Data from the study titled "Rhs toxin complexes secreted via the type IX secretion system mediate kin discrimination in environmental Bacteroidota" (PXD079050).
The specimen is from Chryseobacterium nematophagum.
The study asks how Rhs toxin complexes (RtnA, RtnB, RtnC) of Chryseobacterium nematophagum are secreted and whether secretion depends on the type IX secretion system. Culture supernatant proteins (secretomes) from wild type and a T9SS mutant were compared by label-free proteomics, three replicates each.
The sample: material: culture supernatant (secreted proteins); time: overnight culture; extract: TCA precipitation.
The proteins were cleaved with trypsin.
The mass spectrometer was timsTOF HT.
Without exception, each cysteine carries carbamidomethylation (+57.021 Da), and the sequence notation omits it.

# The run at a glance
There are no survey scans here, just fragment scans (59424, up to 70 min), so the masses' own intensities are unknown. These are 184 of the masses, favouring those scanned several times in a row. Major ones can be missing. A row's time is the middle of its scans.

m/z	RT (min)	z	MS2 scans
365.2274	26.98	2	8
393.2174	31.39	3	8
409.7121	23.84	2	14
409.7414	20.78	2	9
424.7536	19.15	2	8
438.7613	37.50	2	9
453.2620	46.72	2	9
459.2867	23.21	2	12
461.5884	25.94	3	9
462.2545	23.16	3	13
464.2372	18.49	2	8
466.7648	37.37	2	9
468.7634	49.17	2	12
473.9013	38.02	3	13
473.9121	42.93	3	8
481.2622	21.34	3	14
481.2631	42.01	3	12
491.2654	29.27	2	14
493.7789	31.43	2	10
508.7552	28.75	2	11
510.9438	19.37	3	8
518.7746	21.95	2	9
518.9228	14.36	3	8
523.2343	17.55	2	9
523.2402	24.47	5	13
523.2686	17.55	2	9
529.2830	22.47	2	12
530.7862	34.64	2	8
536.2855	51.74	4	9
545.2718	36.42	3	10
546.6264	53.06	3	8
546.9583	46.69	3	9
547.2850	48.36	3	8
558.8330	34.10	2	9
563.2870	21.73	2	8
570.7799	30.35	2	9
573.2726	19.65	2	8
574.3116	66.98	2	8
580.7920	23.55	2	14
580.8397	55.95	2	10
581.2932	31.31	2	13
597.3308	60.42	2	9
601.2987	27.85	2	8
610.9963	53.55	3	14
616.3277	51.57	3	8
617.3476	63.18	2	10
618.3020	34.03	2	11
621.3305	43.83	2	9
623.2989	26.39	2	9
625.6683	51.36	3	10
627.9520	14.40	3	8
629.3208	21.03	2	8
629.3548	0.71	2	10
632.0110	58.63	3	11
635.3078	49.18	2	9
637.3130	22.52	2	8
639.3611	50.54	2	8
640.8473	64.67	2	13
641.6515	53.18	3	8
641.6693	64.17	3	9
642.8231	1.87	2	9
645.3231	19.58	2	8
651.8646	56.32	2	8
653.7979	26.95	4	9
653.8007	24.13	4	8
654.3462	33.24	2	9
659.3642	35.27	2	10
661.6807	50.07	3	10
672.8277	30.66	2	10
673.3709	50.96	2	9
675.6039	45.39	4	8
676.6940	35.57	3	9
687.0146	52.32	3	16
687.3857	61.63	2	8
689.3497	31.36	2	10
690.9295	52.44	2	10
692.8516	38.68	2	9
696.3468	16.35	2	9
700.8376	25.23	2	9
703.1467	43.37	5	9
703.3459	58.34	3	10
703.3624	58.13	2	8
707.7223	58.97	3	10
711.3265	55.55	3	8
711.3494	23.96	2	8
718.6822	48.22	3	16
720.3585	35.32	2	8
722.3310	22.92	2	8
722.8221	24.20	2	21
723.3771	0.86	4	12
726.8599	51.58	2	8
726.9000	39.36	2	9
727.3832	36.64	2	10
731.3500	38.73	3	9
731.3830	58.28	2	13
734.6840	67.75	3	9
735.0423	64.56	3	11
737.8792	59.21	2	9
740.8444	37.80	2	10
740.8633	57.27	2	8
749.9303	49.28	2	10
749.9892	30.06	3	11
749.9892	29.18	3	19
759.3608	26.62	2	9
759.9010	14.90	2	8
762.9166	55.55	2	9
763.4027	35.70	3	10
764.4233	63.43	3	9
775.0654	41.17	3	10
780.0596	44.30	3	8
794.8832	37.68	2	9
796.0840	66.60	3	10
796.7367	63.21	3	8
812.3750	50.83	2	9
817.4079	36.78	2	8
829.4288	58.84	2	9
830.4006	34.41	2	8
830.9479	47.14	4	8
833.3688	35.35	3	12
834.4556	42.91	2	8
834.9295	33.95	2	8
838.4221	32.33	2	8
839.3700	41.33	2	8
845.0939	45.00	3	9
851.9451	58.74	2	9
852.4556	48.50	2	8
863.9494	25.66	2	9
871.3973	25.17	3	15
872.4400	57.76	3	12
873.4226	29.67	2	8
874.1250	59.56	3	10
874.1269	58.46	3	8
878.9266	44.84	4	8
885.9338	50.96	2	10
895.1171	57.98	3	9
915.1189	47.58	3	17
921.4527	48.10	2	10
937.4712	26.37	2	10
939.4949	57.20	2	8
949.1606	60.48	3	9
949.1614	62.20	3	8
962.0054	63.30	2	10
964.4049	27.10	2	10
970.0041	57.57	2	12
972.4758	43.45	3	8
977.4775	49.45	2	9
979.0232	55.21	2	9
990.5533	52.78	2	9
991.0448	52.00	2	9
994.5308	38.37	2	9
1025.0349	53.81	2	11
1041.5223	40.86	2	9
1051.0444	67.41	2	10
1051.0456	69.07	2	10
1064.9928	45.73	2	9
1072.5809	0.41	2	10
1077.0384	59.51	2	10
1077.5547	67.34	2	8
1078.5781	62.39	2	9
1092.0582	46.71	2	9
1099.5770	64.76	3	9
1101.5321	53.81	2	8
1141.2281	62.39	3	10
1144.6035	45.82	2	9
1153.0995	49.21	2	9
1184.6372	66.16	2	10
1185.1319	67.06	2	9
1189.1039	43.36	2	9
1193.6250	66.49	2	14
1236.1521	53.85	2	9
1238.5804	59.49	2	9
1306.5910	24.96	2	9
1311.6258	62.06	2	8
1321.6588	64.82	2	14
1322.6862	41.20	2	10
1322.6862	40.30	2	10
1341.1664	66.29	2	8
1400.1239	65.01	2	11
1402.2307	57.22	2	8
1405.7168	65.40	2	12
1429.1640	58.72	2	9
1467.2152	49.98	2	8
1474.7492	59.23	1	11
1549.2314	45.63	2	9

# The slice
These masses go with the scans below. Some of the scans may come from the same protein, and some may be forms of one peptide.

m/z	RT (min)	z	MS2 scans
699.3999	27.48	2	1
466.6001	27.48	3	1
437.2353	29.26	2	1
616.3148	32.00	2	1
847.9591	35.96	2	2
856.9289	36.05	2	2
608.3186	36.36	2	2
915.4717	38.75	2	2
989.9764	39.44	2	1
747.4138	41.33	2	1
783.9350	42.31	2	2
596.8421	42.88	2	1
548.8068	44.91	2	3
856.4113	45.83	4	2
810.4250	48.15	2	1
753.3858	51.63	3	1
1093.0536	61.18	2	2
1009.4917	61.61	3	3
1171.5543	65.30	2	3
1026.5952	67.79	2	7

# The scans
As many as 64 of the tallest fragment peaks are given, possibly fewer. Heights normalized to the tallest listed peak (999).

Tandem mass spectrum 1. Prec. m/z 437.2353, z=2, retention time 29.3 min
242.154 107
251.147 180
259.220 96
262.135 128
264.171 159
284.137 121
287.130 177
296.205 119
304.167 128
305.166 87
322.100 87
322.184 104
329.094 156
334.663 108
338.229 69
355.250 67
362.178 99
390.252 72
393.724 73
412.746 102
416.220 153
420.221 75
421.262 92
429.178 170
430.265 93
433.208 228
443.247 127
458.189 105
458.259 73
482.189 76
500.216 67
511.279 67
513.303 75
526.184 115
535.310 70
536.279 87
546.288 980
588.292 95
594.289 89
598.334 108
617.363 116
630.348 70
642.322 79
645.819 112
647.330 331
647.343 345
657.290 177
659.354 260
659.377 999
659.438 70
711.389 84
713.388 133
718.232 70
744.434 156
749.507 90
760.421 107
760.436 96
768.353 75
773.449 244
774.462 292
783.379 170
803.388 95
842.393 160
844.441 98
Ions assigned:
304.167	y2
433.208	y3
546.288	y4
659.377	y5
287.130	y2-NH3
Candidate peptides:
* DVLLEER [medium, 65%]

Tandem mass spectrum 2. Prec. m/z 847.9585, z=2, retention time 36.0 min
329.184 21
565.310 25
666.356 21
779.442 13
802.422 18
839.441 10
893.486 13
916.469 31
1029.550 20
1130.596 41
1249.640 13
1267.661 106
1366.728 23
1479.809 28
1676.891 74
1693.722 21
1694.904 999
Ions assigned:
802.422	y8
916.469	y9
1029.550	y10
1130.596	y11
1267.661	y12
1366.728	y13
1479.809	y14
329.184	b3
565.310	b5
666.356	b6
779.442	b7
893.486	b8
1249.640	y12-H2O
839.441	parent-NH3++
1694.904	parent
Candidate peptides:
* SQLVHTLNGSAMALPR [fairly high, 90%]

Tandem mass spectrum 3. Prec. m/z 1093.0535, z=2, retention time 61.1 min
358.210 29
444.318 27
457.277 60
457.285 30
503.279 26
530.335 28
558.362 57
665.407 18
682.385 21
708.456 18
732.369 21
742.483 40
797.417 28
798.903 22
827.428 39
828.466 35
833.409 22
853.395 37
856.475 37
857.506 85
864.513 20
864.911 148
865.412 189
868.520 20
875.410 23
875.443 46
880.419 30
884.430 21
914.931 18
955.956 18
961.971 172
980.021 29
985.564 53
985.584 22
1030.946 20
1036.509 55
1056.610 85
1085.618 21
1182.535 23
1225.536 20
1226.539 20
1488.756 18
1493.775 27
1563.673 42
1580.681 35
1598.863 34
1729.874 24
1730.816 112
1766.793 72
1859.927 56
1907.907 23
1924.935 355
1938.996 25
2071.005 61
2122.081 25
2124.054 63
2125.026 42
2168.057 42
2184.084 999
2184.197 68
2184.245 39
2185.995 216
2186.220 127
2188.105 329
Ions assigned:
853.395	y7
864.911	y15++
1924.935	y17
1036.509	y18++
358.210	b3
457.277	b4
682.385	b7
1907.907	y17-NH3
865.412	y15++ M+1
Candidate peptides:
* LFPVPGAFELNFASM(ox)QLCK [fairly high, 90%]
Likely also present: YIGAIDNNYDNPNDVSEYYAQDALNALIK, 3+, precursor 1092.85. Ions: y4 444.318, y5 558.362, y7 742.483, y8 857.506, y9 985.564, y10 1056.610

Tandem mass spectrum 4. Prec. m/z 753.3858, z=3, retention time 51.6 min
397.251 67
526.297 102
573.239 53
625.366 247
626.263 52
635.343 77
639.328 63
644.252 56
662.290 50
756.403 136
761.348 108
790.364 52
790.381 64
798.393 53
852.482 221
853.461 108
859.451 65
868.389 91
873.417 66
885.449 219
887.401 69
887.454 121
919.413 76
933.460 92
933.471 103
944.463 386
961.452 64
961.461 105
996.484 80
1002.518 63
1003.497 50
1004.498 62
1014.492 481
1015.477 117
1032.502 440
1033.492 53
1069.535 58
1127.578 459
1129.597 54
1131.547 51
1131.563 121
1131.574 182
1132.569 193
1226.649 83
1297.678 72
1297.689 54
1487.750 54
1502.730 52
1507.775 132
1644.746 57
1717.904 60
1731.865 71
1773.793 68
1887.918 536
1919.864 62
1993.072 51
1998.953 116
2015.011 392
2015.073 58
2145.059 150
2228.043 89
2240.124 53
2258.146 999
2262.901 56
Ions assigned:
397.251	y3
526.297	y4
625.366	y5
756.403	y6
885.449	y7
1014.492	y8
1127.578	y9
1226.649	y10
1297.678	y11
1887.918	y16
944.463	y16++
2145.059	y18
798.393	b7
961.461	b8
1032.502	b9
1131.563	b10
1502.730	b13
1998.953	b17
996.484	y8-H2O
1015.477	b9-NH3
933.471	a8
1004.498	a9
2258.146	parent
Candidate peptides:
* IEKPENSYAVLEEMVEHIK [high, 99%]

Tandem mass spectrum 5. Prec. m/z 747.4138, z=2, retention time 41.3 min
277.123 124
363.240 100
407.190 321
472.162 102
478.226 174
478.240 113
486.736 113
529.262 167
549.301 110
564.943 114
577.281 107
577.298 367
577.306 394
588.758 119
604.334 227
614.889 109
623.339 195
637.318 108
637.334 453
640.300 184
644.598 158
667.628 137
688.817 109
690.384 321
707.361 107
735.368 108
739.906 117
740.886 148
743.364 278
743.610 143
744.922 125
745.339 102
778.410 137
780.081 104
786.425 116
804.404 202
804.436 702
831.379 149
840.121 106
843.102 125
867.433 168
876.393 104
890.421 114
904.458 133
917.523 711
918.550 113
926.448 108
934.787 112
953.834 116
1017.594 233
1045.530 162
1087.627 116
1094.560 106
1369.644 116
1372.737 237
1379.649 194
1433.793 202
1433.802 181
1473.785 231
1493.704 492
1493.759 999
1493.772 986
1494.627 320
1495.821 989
Ions assigned:
604.334	y5
804.436	y7
917.523	y8
1087.627	y10
407.190	b3
478.226	b4
577.298	b5
690.384	b6
786.425	y7-H2O
549.301	a5
Candidate peptides:
* KYDAVISIGCVIR [fairly high, 90%]

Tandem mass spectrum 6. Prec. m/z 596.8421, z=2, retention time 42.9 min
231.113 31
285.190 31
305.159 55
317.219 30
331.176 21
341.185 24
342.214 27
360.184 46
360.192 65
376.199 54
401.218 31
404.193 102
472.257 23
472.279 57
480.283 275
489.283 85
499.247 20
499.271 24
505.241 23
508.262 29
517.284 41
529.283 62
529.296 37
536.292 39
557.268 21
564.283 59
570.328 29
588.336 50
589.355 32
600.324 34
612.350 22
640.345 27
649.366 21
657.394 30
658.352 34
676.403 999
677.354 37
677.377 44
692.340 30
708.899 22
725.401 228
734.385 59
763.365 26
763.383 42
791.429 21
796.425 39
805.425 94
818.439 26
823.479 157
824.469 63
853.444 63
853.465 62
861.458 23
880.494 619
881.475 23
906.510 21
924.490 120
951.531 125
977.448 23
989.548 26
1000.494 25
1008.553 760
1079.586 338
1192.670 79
Ions assigned:
317.219	y3
480.283	y4
676.403	y6
823.479	y7
880.494	y8
951.531	y9
1008.553	y10
1079.586	y11
989.548	b10
499.271	b6-H2O
1192.670	parent
360.192	int. PVY
401.218	int. GFPV
Candidate peptides:
* IAGAGFPVYLGK [high, 99%]

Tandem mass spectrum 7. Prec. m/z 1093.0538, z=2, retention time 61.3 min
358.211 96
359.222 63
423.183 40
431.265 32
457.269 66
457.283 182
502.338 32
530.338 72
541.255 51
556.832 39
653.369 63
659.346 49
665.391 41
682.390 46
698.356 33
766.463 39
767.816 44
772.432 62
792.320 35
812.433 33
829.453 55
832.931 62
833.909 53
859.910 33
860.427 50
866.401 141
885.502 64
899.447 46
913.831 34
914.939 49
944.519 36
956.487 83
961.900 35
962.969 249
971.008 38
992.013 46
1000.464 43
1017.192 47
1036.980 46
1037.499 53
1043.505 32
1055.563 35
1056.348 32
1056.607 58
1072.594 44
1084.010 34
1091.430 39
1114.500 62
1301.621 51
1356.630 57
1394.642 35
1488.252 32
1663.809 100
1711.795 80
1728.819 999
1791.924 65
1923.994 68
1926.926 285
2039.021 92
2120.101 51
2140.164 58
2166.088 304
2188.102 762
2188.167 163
The same precursor as scan 3 and at about the same time. The peaks in common include scan 3's b3, b4 and b7.
Ions assigned:
1000.464	y8
1114.500	y9
1356.630	y11
1728.819	y15
962.969	y17++
358.211	b3
457.283	b4
682.390	b7
829.453	b8
1711.795	y15-NH3
Candidate peptides:
* LFPVPGAFELNFASM(ox)QLCK [fairly high, 90%]

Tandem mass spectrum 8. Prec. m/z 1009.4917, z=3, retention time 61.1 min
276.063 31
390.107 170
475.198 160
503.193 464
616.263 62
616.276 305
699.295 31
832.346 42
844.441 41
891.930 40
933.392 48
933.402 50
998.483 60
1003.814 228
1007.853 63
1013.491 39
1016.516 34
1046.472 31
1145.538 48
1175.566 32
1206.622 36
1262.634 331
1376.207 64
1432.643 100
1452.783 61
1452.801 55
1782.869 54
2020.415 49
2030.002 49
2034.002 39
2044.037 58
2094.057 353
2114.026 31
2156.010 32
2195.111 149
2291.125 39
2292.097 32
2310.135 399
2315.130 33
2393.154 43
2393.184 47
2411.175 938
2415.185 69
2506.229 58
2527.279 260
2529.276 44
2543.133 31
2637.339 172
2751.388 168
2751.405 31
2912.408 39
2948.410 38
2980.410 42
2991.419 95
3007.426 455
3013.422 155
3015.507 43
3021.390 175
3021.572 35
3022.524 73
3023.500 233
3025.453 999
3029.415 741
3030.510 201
Ions assigned:
1782.869	y15
891.930	y15++
2094.057	y18
2195.111	y19
2310.135	y20
2411.175	y21
1262.634	y22++
2637.339	y23
2751.388	y24
1376.207	y24++
276.063	b2
390.107	b3
503.193	b4
616.276	b5
832.346	b7
933.402	b8
1145.538	y10-NH3
2292.097	y20-H2O
2393.154	y21-H2O
2506.229	y22-H2O
475.198	a4
1003.814	parent-NH3+++
Candidate peptides:
* DCNILTDTPTIFCVLTDDTKEQSIAR [fairly high, 90%]

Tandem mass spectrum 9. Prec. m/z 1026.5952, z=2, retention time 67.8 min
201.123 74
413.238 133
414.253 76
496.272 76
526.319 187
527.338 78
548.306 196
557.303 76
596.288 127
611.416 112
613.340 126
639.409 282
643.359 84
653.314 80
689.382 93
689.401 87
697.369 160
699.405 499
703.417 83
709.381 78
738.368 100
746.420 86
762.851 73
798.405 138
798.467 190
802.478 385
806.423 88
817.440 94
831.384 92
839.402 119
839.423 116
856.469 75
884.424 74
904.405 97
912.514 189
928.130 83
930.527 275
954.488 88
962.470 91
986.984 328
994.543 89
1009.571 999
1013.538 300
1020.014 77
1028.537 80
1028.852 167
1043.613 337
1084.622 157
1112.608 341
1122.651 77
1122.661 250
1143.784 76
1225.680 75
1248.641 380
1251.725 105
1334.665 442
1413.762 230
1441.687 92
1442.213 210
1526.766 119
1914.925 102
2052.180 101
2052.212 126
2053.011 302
Ions assigned:
699.405	y6
798.467	y7
912.514	y8
1009.571	y9
1122.651	y10
1413.762	y12
413.238	b4
526.319	b5
639.409	b6
802.478	b7
930.527	b8
1043.613	b9
611.416	a6
2052.180	parent
Candidate peptides:
* ALLDILYQIPNVPNELVK [high, 99%]
Likely also present: GTVATGRIEAGVINTGDPVDIVGMGDEKLTSTITGVEMFR, 4+, precursor 1027.53. Ions: y7 839.402, b11 1013.538, b12 1112.608, y17 1914.925

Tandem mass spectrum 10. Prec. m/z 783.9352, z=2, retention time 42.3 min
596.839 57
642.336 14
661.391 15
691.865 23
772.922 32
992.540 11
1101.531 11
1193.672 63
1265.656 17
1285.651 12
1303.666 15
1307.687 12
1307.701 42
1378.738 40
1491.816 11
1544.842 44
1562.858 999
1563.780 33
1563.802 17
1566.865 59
Ions assigned:
992.540	y8
642.336	y10++
691.865	y11++
1265.656	y10-H2O
Candidate peptides:
* ALVQYFLDKNIDK [fairly high, 90%]

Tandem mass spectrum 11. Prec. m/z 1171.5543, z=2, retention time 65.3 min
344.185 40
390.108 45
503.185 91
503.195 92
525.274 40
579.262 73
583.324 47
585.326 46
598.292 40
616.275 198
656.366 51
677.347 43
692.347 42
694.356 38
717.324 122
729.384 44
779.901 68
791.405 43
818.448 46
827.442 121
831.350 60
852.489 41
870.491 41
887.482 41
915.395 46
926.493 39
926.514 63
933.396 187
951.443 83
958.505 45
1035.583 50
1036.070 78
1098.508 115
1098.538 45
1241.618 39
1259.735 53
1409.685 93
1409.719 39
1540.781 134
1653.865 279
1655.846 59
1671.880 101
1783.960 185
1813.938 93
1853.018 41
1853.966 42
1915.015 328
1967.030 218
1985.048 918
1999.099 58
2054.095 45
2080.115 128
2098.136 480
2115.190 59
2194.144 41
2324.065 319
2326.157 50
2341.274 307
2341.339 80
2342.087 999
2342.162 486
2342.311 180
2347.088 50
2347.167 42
Compared with scan 8, the neutral mass is about 684.36 Da lighter. Shared peaks include scan 8's b3, b4, b5 and b8. Moved by the same mass: that scan's y15 to 1098.508 (y9 here), y18 to 1409.685 (y12 here).
Ions assigned:
579.262	y5
692.347	y6
791.405	y7
951.443	y8
1098.508	y9
1409.685	y12
390.108	b3
503.195	b4
616.275	b5
717.324	b6
933.396	b8
915.395	b8-H2O
2342.087	parent
Candidate peptides:
* DCNILTDTPTIFCVLTDDTK [fairly high, 90%]

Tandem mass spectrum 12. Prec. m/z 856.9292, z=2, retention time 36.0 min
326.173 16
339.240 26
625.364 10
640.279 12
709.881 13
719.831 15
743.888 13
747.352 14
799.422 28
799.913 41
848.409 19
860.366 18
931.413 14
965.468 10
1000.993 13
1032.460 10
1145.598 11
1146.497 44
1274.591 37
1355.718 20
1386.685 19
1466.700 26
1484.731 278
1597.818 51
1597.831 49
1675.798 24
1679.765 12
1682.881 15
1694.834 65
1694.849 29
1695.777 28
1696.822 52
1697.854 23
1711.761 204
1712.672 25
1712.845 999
Ions assigned:
860.366	y6
931.413	y7
1032.460	y8
1146.497	y9
1274.591	y10
1484.731	y12
1597.818	y13
799.422	y13++
326.173	b3
1466.700	y12-H2O
848.409	parent-NH3++
1712.845	parent
339.240	int. PIK
625.364	int. PIKNTA
Candidate peptides:
* DLPIKNTAFSQCYR [high, 99%]

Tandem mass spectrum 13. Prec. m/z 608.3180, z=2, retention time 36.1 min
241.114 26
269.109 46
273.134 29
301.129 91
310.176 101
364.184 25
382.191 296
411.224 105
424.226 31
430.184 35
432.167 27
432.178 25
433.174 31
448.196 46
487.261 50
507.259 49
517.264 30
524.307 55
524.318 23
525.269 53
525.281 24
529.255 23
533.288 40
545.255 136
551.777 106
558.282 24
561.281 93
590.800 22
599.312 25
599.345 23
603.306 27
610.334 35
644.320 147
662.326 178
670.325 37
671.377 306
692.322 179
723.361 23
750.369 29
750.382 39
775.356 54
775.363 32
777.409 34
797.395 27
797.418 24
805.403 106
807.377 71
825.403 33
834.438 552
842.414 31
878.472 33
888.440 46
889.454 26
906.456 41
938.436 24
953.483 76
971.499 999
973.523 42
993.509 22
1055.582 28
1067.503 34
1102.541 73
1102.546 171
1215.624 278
Ions assigned:
310.176	y2
411.224	y3
524.307	y4
671.377	y5
834.438	y6
971.499	y7
1102.541	y8
551.777	y8++
382.191	b3
545.255	b4
273.134	b4++
692.322	b5
805.403	b6
906.456	b7
953.483	y7-H2O
364.184	b3-H2O
888.440	b7-H2O
777.409	a6
599.312	parent-H2O++
1215.624	parent
269.109	int. MH
301.129	int. HY
424.226	int. YFL
432.167	int. MHY
448.196	int. HYF
525.269	int. YFLT
561.281	int. HYFL
Candidate peptides:
* LMHYFLTYK [high, 99%]

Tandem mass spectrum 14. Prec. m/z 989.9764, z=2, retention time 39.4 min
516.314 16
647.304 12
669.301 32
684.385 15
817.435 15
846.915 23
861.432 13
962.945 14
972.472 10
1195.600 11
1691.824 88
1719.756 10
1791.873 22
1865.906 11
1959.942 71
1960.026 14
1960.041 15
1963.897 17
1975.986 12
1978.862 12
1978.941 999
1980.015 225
Ions assigned:
516.314	y5
1195.600	y11
1691.824	y15
669.301	b6
1719.756	b16
647.304	y12-NH3++
1978.941	parent
Candidate peptides:
* GETPHFDYVCSAVAQGIK [fairly high, 90%]

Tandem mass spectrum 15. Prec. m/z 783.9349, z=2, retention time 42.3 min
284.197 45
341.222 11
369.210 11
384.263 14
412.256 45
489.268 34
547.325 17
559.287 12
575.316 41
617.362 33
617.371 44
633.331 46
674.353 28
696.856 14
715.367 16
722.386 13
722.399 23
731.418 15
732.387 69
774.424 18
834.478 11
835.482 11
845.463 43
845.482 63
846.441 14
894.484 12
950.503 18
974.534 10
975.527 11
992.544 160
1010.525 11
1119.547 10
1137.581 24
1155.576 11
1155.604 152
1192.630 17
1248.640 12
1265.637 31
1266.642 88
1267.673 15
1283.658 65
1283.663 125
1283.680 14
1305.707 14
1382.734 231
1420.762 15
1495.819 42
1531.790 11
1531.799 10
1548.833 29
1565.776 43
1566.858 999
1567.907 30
Ions assigned:
489.268	y4
617.362	y5
732.387	y6
845.482	y7
992.544	y8
1155.604	y9
1283.663	y10
1382.734	y11
1495.819	y12
284.197	b3
412.256	b4
575.316	b5
722.386	b6
835.482	b7
950.503	b8
1192.630	b10
1305.707	b11
1420.762	b12
715.367	y6-NH3
974.534	y8-H2O
975.527	y8-NH3
1137.581	y9-H2O
1265.637	y10-H2O
1266.642	y10-NH3
633.331	y10-H2O++
384.263	a4
547.325	a5
1566.858	parent
Candidate peptides:
* ALVQYFLDKNIDK [high, 99%]

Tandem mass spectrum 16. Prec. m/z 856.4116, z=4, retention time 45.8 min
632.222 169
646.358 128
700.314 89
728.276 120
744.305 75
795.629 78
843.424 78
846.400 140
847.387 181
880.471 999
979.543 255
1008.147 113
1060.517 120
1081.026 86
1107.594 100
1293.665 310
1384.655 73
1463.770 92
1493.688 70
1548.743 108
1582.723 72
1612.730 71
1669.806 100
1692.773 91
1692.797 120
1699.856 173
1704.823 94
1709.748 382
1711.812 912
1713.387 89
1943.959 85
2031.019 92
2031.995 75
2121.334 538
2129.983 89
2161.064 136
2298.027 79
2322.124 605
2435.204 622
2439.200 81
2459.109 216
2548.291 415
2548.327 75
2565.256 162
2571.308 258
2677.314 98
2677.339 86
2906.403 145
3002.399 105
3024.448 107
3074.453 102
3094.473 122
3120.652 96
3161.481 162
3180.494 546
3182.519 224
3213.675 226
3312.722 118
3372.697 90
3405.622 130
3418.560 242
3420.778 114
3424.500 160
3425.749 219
Ions assigned:
646.358	y5
880.471	y7
979.543	y8
1107.594	y10
1293.665	y12
1463.770	y14
1943.959	y18
2031.019	y19
2322.124	y21
2435.204	y22
2548.291	y23
2677.314	y24
2906.403	y26
1060.517	y29+++
795.629	y29++++
2129.983	b20
3074.453	y28-H2O
3161.481	y29-H2O
2298.027	b22-H2O
1711.812	parent++
Candidate peptides:
* SGVSADDNEIIYQSHDVEGLGEGAVPHWELAK [fairly high, 90%]

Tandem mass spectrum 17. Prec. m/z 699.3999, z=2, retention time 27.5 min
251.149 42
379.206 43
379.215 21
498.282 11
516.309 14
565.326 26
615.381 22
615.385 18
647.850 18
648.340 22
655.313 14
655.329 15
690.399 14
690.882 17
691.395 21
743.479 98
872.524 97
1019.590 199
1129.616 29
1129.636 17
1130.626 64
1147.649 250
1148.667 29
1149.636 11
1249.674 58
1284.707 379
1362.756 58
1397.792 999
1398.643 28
Ions assigned:
516.309	y4
615.381	y5
743.479	y6
872.524	y7
1019.590	y8
1147.649	y9
1284.707	y10
251.149	b2
379.206	b3
655.313	b5
1129.636	y9-H2O
1130.626	y9-NH3
565.326	y9-H2O++
690.399	parent-H2O++
690.882	parent-NH3++
1397.792	parent
Candidate peptides:
* LHQFEKVEIVR [high, 99%]

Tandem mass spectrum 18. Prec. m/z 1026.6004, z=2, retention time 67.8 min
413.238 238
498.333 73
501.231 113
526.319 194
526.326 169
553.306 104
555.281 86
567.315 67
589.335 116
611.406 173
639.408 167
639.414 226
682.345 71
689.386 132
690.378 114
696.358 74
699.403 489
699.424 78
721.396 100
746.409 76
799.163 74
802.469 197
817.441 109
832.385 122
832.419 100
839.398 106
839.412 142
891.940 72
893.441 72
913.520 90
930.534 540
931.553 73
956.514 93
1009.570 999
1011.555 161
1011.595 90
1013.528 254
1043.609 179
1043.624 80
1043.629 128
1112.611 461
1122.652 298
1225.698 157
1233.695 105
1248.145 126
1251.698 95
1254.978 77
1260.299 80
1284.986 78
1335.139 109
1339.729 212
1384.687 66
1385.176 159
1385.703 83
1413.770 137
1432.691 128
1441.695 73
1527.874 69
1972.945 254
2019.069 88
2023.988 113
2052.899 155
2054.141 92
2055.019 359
The same precursor as scan 9 and at about the same time. The peaks in common include that scan's b6, b7, b8, b9, y6, y9, y10 and y12.
Ions assigned:
699.403	y6
1009.570	y9
1122.652	y10
1413.770	y12
413.238	b4
526.326	b5
639.408	b6
802.469	b7
930.534	b8
1043.609	b9
553.306	y10-NH3++
1233.695	y11-NH3
Candidate peptides:
* ALLDILYQIPNVPNELVK [fairly high, 90%]
Likely also present: GTVATGRIEAGVINTGDPVDIVGMGDEKLTSTITGVEMFR, 4+, precursor 1027.53. Ions: y7 839.412, b10 956.514, b12 1112.611, b14 1339.729

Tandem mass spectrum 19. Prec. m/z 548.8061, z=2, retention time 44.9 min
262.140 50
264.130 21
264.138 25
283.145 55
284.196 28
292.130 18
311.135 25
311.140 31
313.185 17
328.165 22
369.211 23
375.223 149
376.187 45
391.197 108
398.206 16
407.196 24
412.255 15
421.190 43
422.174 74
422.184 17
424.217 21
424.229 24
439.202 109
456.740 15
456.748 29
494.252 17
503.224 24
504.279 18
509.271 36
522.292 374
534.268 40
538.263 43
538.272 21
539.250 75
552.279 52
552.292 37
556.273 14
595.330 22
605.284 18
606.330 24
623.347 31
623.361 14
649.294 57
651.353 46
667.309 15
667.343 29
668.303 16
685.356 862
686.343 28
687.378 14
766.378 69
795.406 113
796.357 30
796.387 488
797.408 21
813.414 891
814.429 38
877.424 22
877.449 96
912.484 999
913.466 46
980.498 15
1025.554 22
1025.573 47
Against scan 15, this peptide measures about 470.26 Da lighter. The peaks in common include that scan's b3 and b4. Moved by the same mass: that scan's y7 to 375.223 (y3 here), y8 to 522.292 (y4 here), y9 to 685.356 (y5 here), y10 to 813.414 (y6 here), y11 to 912.484 (y7 here).
Ions assigned:
262.140	y2
375.223	y3
522.292	y4
685.356	y5
813.414	y6
912.484	y7
456.748	y7++
1025.573	y8
284.196	b3
412.255	b4
504.279	y4-H2O
667.343	y5-H2O
795.406	y6-H2O
796.387	y6-NH3
398.206	y6-H2O++
283.145	int. YF-CO
292.130	int. QY
311.140	int. YF
376.187	int. FLD
391.197	int. VQY
538.263	int. VQYF
539.250	int. YFLD
552.279	int. QYFL
Candidate peptides:
* ALVQYFLDK [high, 99%]

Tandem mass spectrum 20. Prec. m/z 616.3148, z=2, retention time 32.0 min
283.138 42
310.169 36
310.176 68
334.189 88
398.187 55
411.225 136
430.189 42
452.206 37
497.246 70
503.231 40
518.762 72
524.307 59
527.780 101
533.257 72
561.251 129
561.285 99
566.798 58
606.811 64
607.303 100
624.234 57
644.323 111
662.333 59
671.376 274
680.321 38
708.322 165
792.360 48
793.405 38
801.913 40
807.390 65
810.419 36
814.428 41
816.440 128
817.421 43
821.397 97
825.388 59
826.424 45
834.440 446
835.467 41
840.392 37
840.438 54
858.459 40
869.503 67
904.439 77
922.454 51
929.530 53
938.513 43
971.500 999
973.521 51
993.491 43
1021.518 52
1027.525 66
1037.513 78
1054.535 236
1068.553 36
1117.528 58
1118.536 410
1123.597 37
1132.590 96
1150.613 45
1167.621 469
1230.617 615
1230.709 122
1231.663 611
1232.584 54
Relative to scan 13, the neutral mass is about 15.99 Da heavier. The peaks in common include scan 13's y2, y3, y4, y5, y6 and y7. Shifted by that mass: that scan's b3 to 398.187, b4 to 561.251, b5 to 708.322, b6 to 821.397, b7 to 922.454.
Ions assigned:
310.176	y2
411.225	y3
524.307	y4
671.376	y5
834.440	y6
971.500	y7
1118.536	y8
398.187	b3
561.251	b4
708.322	b5
821.397	b6
922.454	b7
816.440	y6-H2O
817.421	y6-NH3
1054.535	y8-CH4SO
334.189	b3-CH4SO
644.323	b5-CH4SO
904.439	b7-H2O
1021.518	b8-CH4SO
533.257	a4
680.321	a5
793.405	a6
607.303	parent-H2O++
561.285	int. HYFL
Candidate peptides:
* LM(ox)HYFLTYK [high, 99%]

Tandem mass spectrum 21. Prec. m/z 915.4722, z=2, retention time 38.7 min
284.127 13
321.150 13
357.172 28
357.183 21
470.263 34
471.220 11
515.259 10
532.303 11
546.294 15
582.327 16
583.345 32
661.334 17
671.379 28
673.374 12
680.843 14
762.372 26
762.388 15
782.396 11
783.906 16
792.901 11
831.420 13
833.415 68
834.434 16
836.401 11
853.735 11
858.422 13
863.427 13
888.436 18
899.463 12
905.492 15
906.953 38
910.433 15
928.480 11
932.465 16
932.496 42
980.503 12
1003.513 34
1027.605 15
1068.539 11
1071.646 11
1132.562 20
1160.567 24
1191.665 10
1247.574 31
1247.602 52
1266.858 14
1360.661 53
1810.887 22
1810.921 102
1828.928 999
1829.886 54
Ions assigned:
546.294	y4
661.334	y5
762.372	y6
833.415	y7
932.465	y8
1003.513	y9
1132.562	y10
1247.574	y11
1360.661	y12
680.843	y12++
357.172	b3
470.263	b4
583.345	b5
1068.539	b10
792.901	y14-H2O++
980.503	b9-NH3
906.953	parent-NH3++
Candidate peptides:
* NLELIDEAVATDDQRK [high, 99%]

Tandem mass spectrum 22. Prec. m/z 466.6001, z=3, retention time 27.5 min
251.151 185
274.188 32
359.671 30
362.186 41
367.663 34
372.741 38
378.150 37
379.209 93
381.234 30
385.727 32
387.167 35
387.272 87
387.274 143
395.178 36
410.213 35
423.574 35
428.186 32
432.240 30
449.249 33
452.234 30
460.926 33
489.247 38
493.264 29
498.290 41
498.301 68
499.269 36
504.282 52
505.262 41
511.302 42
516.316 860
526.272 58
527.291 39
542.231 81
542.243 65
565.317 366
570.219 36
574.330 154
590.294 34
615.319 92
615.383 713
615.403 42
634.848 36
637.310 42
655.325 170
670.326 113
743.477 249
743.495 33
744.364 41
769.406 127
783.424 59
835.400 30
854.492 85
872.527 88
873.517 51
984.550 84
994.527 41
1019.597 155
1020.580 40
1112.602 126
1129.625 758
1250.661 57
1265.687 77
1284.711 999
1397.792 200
The same neutral mass as scan 17, in a different charge state and at about the same time. Recurring here: that scan's b3, b5, y4, y5, y6, y7, y8 and y10.
Ions assigned:
274.188	y2
387.272	y3
516.316	y4
615.383	y5
743.477	y6
872.527	y7
1019.597	y8
574.330	y9++
1284.711	y10
251.151	b2
379.209	b3
526.272	b4
655.325	b5
783.424	b6
498.301	y4-H2O
1129.625	y9-H2O
565.317	y9-H2O++
362.186	b3-NH3
637.310	b5-H2O
460.926	parent-NH3+++
1397.792	parent
504.282	int. FEKV
Candidate peptides:
* LHQFEKVEIVR [high, 99%]

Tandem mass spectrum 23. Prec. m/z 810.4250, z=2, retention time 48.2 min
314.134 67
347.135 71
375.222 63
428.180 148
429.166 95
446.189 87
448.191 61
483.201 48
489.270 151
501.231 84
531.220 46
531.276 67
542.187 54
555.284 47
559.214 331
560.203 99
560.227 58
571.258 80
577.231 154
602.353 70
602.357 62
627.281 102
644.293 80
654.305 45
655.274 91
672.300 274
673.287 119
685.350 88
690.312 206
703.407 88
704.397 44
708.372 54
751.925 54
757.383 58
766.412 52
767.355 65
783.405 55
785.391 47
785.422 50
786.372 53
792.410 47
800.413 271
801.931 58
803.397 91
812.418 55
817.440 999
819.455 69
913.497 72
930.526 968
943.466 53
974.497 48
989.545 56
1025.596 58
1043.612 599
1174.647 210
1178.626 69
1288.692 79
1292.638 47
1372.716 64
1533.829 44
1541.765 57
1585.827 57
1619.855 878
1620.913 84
Ions assigned:
375.222	y3
489.270	y4
602.353	y5
703.407	y6
817.440	y7
930.526	y8
1043.612	y9
1174.647	y10
1288.692	y11
446.189	b4
577.231	b5
690.312	b6
803.397	b7
800.413	y7-NH3
913.497	y8-NH3
1025.596	y9-H2O
1372.716	y12-NH3
314.134	b3-H2O
428.180	b4-H2O
429.166	b4-NH3
559.214	b5-H2O
560.203	b5-NH3
672.300	b6-H2O
673.287	b6-NH3
785.391	b7-H2O
786.372	b7-NH3
Candidate peptides:
* ETTNMLINTLNEVK [high, 99%]
Likely also present: SKLSDTPAIFWLDK, 2+, precursor 810.94. Ions: b5 531.276, y5 708.372, y8 989.545, y13 1533.829

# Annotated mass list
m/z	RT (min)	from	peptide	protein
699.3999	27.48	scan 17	LHQFEKVEIVR	Serine--tRNA ligase (A0A3M7LEJ3)
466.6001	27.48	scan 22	LHQFEKVEIVR	Serine--tRNA ligase (A0A3M7LEJ3)
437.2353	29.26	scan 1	DVLLEER (uncertain)	Serine--tRNA ligase (A0A3M7LEJ3), if the peptide is right
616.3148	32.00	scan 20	LM(ox)HYFLTYK	inorganic diphosphatase (A0A3M7LB11)
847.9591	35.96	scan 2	SQLVHTLNGSAMALPR	Serine--tRNA ligase (A0A3M7LEJ3)
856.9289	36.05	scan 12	DLPIKNTAFSQCYR	Serine--tRNA ligase (A0A3M7LEJ3)
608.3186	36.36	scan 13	LMHYFLTYK	inorganic diphosphatase (A0A3M7LB11)
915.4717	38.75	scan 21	NLELIDEAVATDDQRK	Serine--tRNA ligase (A0A3M7LEJ3)
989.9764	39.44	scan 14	GETPHFDYVCSAVAQGIK	ribH
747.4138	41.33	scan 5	KYDAVISIGCVIR	ribH
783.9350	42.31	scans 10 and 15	ALVQYFLDKNIDK	Serine--tRNA ligase (A0A3M7LEJ3)
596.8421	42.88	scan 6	IAGAGFPVYLGK	Serine--tRNA ligase (A0A3M7LEJ3)
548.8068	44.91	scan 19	ALVQYFLDK	Serine--tRNA ligase (A0A3M7LEJ3)
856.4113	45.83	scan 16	SGVSADDNEIIYQSHDVEGLGEGAVPHWELAK	Serine--tRNA ligase (A0A3M7LEJ3)
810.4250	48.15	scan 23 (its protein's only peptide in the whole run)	ETTNMLINTLNEVK	Toxic anion resistance protein (A0A3M7LAK5) (rests on one peptide)
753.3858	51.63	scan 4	IEKPENSYAVLEEMVEHIK	Serine--tRNA ligase (A0A3M7LEJ3)
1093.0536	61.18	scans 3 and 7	LFPVPGAFELNFASM(ox)QLCK	ribH
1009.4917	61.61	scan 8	DCNILTDTPTIFCVLTDDTKEQSIAR	ribH
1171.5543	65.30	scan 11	DCNILTDTPTIFCVLTDDTK	ribH
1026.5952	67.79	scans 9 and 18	ALLDILYQIPNVPNELVK	Serine--tRNA ligase (A0A3M7LEJ3)

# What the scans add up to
- Scans 2, 4, 6, 9, 10, 12, 15, 16, 17, 18, 19, 21 and 22: 10 peptides of Serine--tRNA ligase (D1632_01045, A0A3M7LEJ3). These scans cover residues 25-40, 99-148, 161-172, 179-191, 251-264, 280-309 and 376-391 of its 423 residues. Scan 1 may belong here too.
- Scans 3, 5, 7, 8, 11 and 14: 5 peptides of 6,7-dimethyl-8-ribityllumazine synthase (ribH, A0A3M7LFM8). These scans cover residues 57-75 and 78-134 of its 171 residues.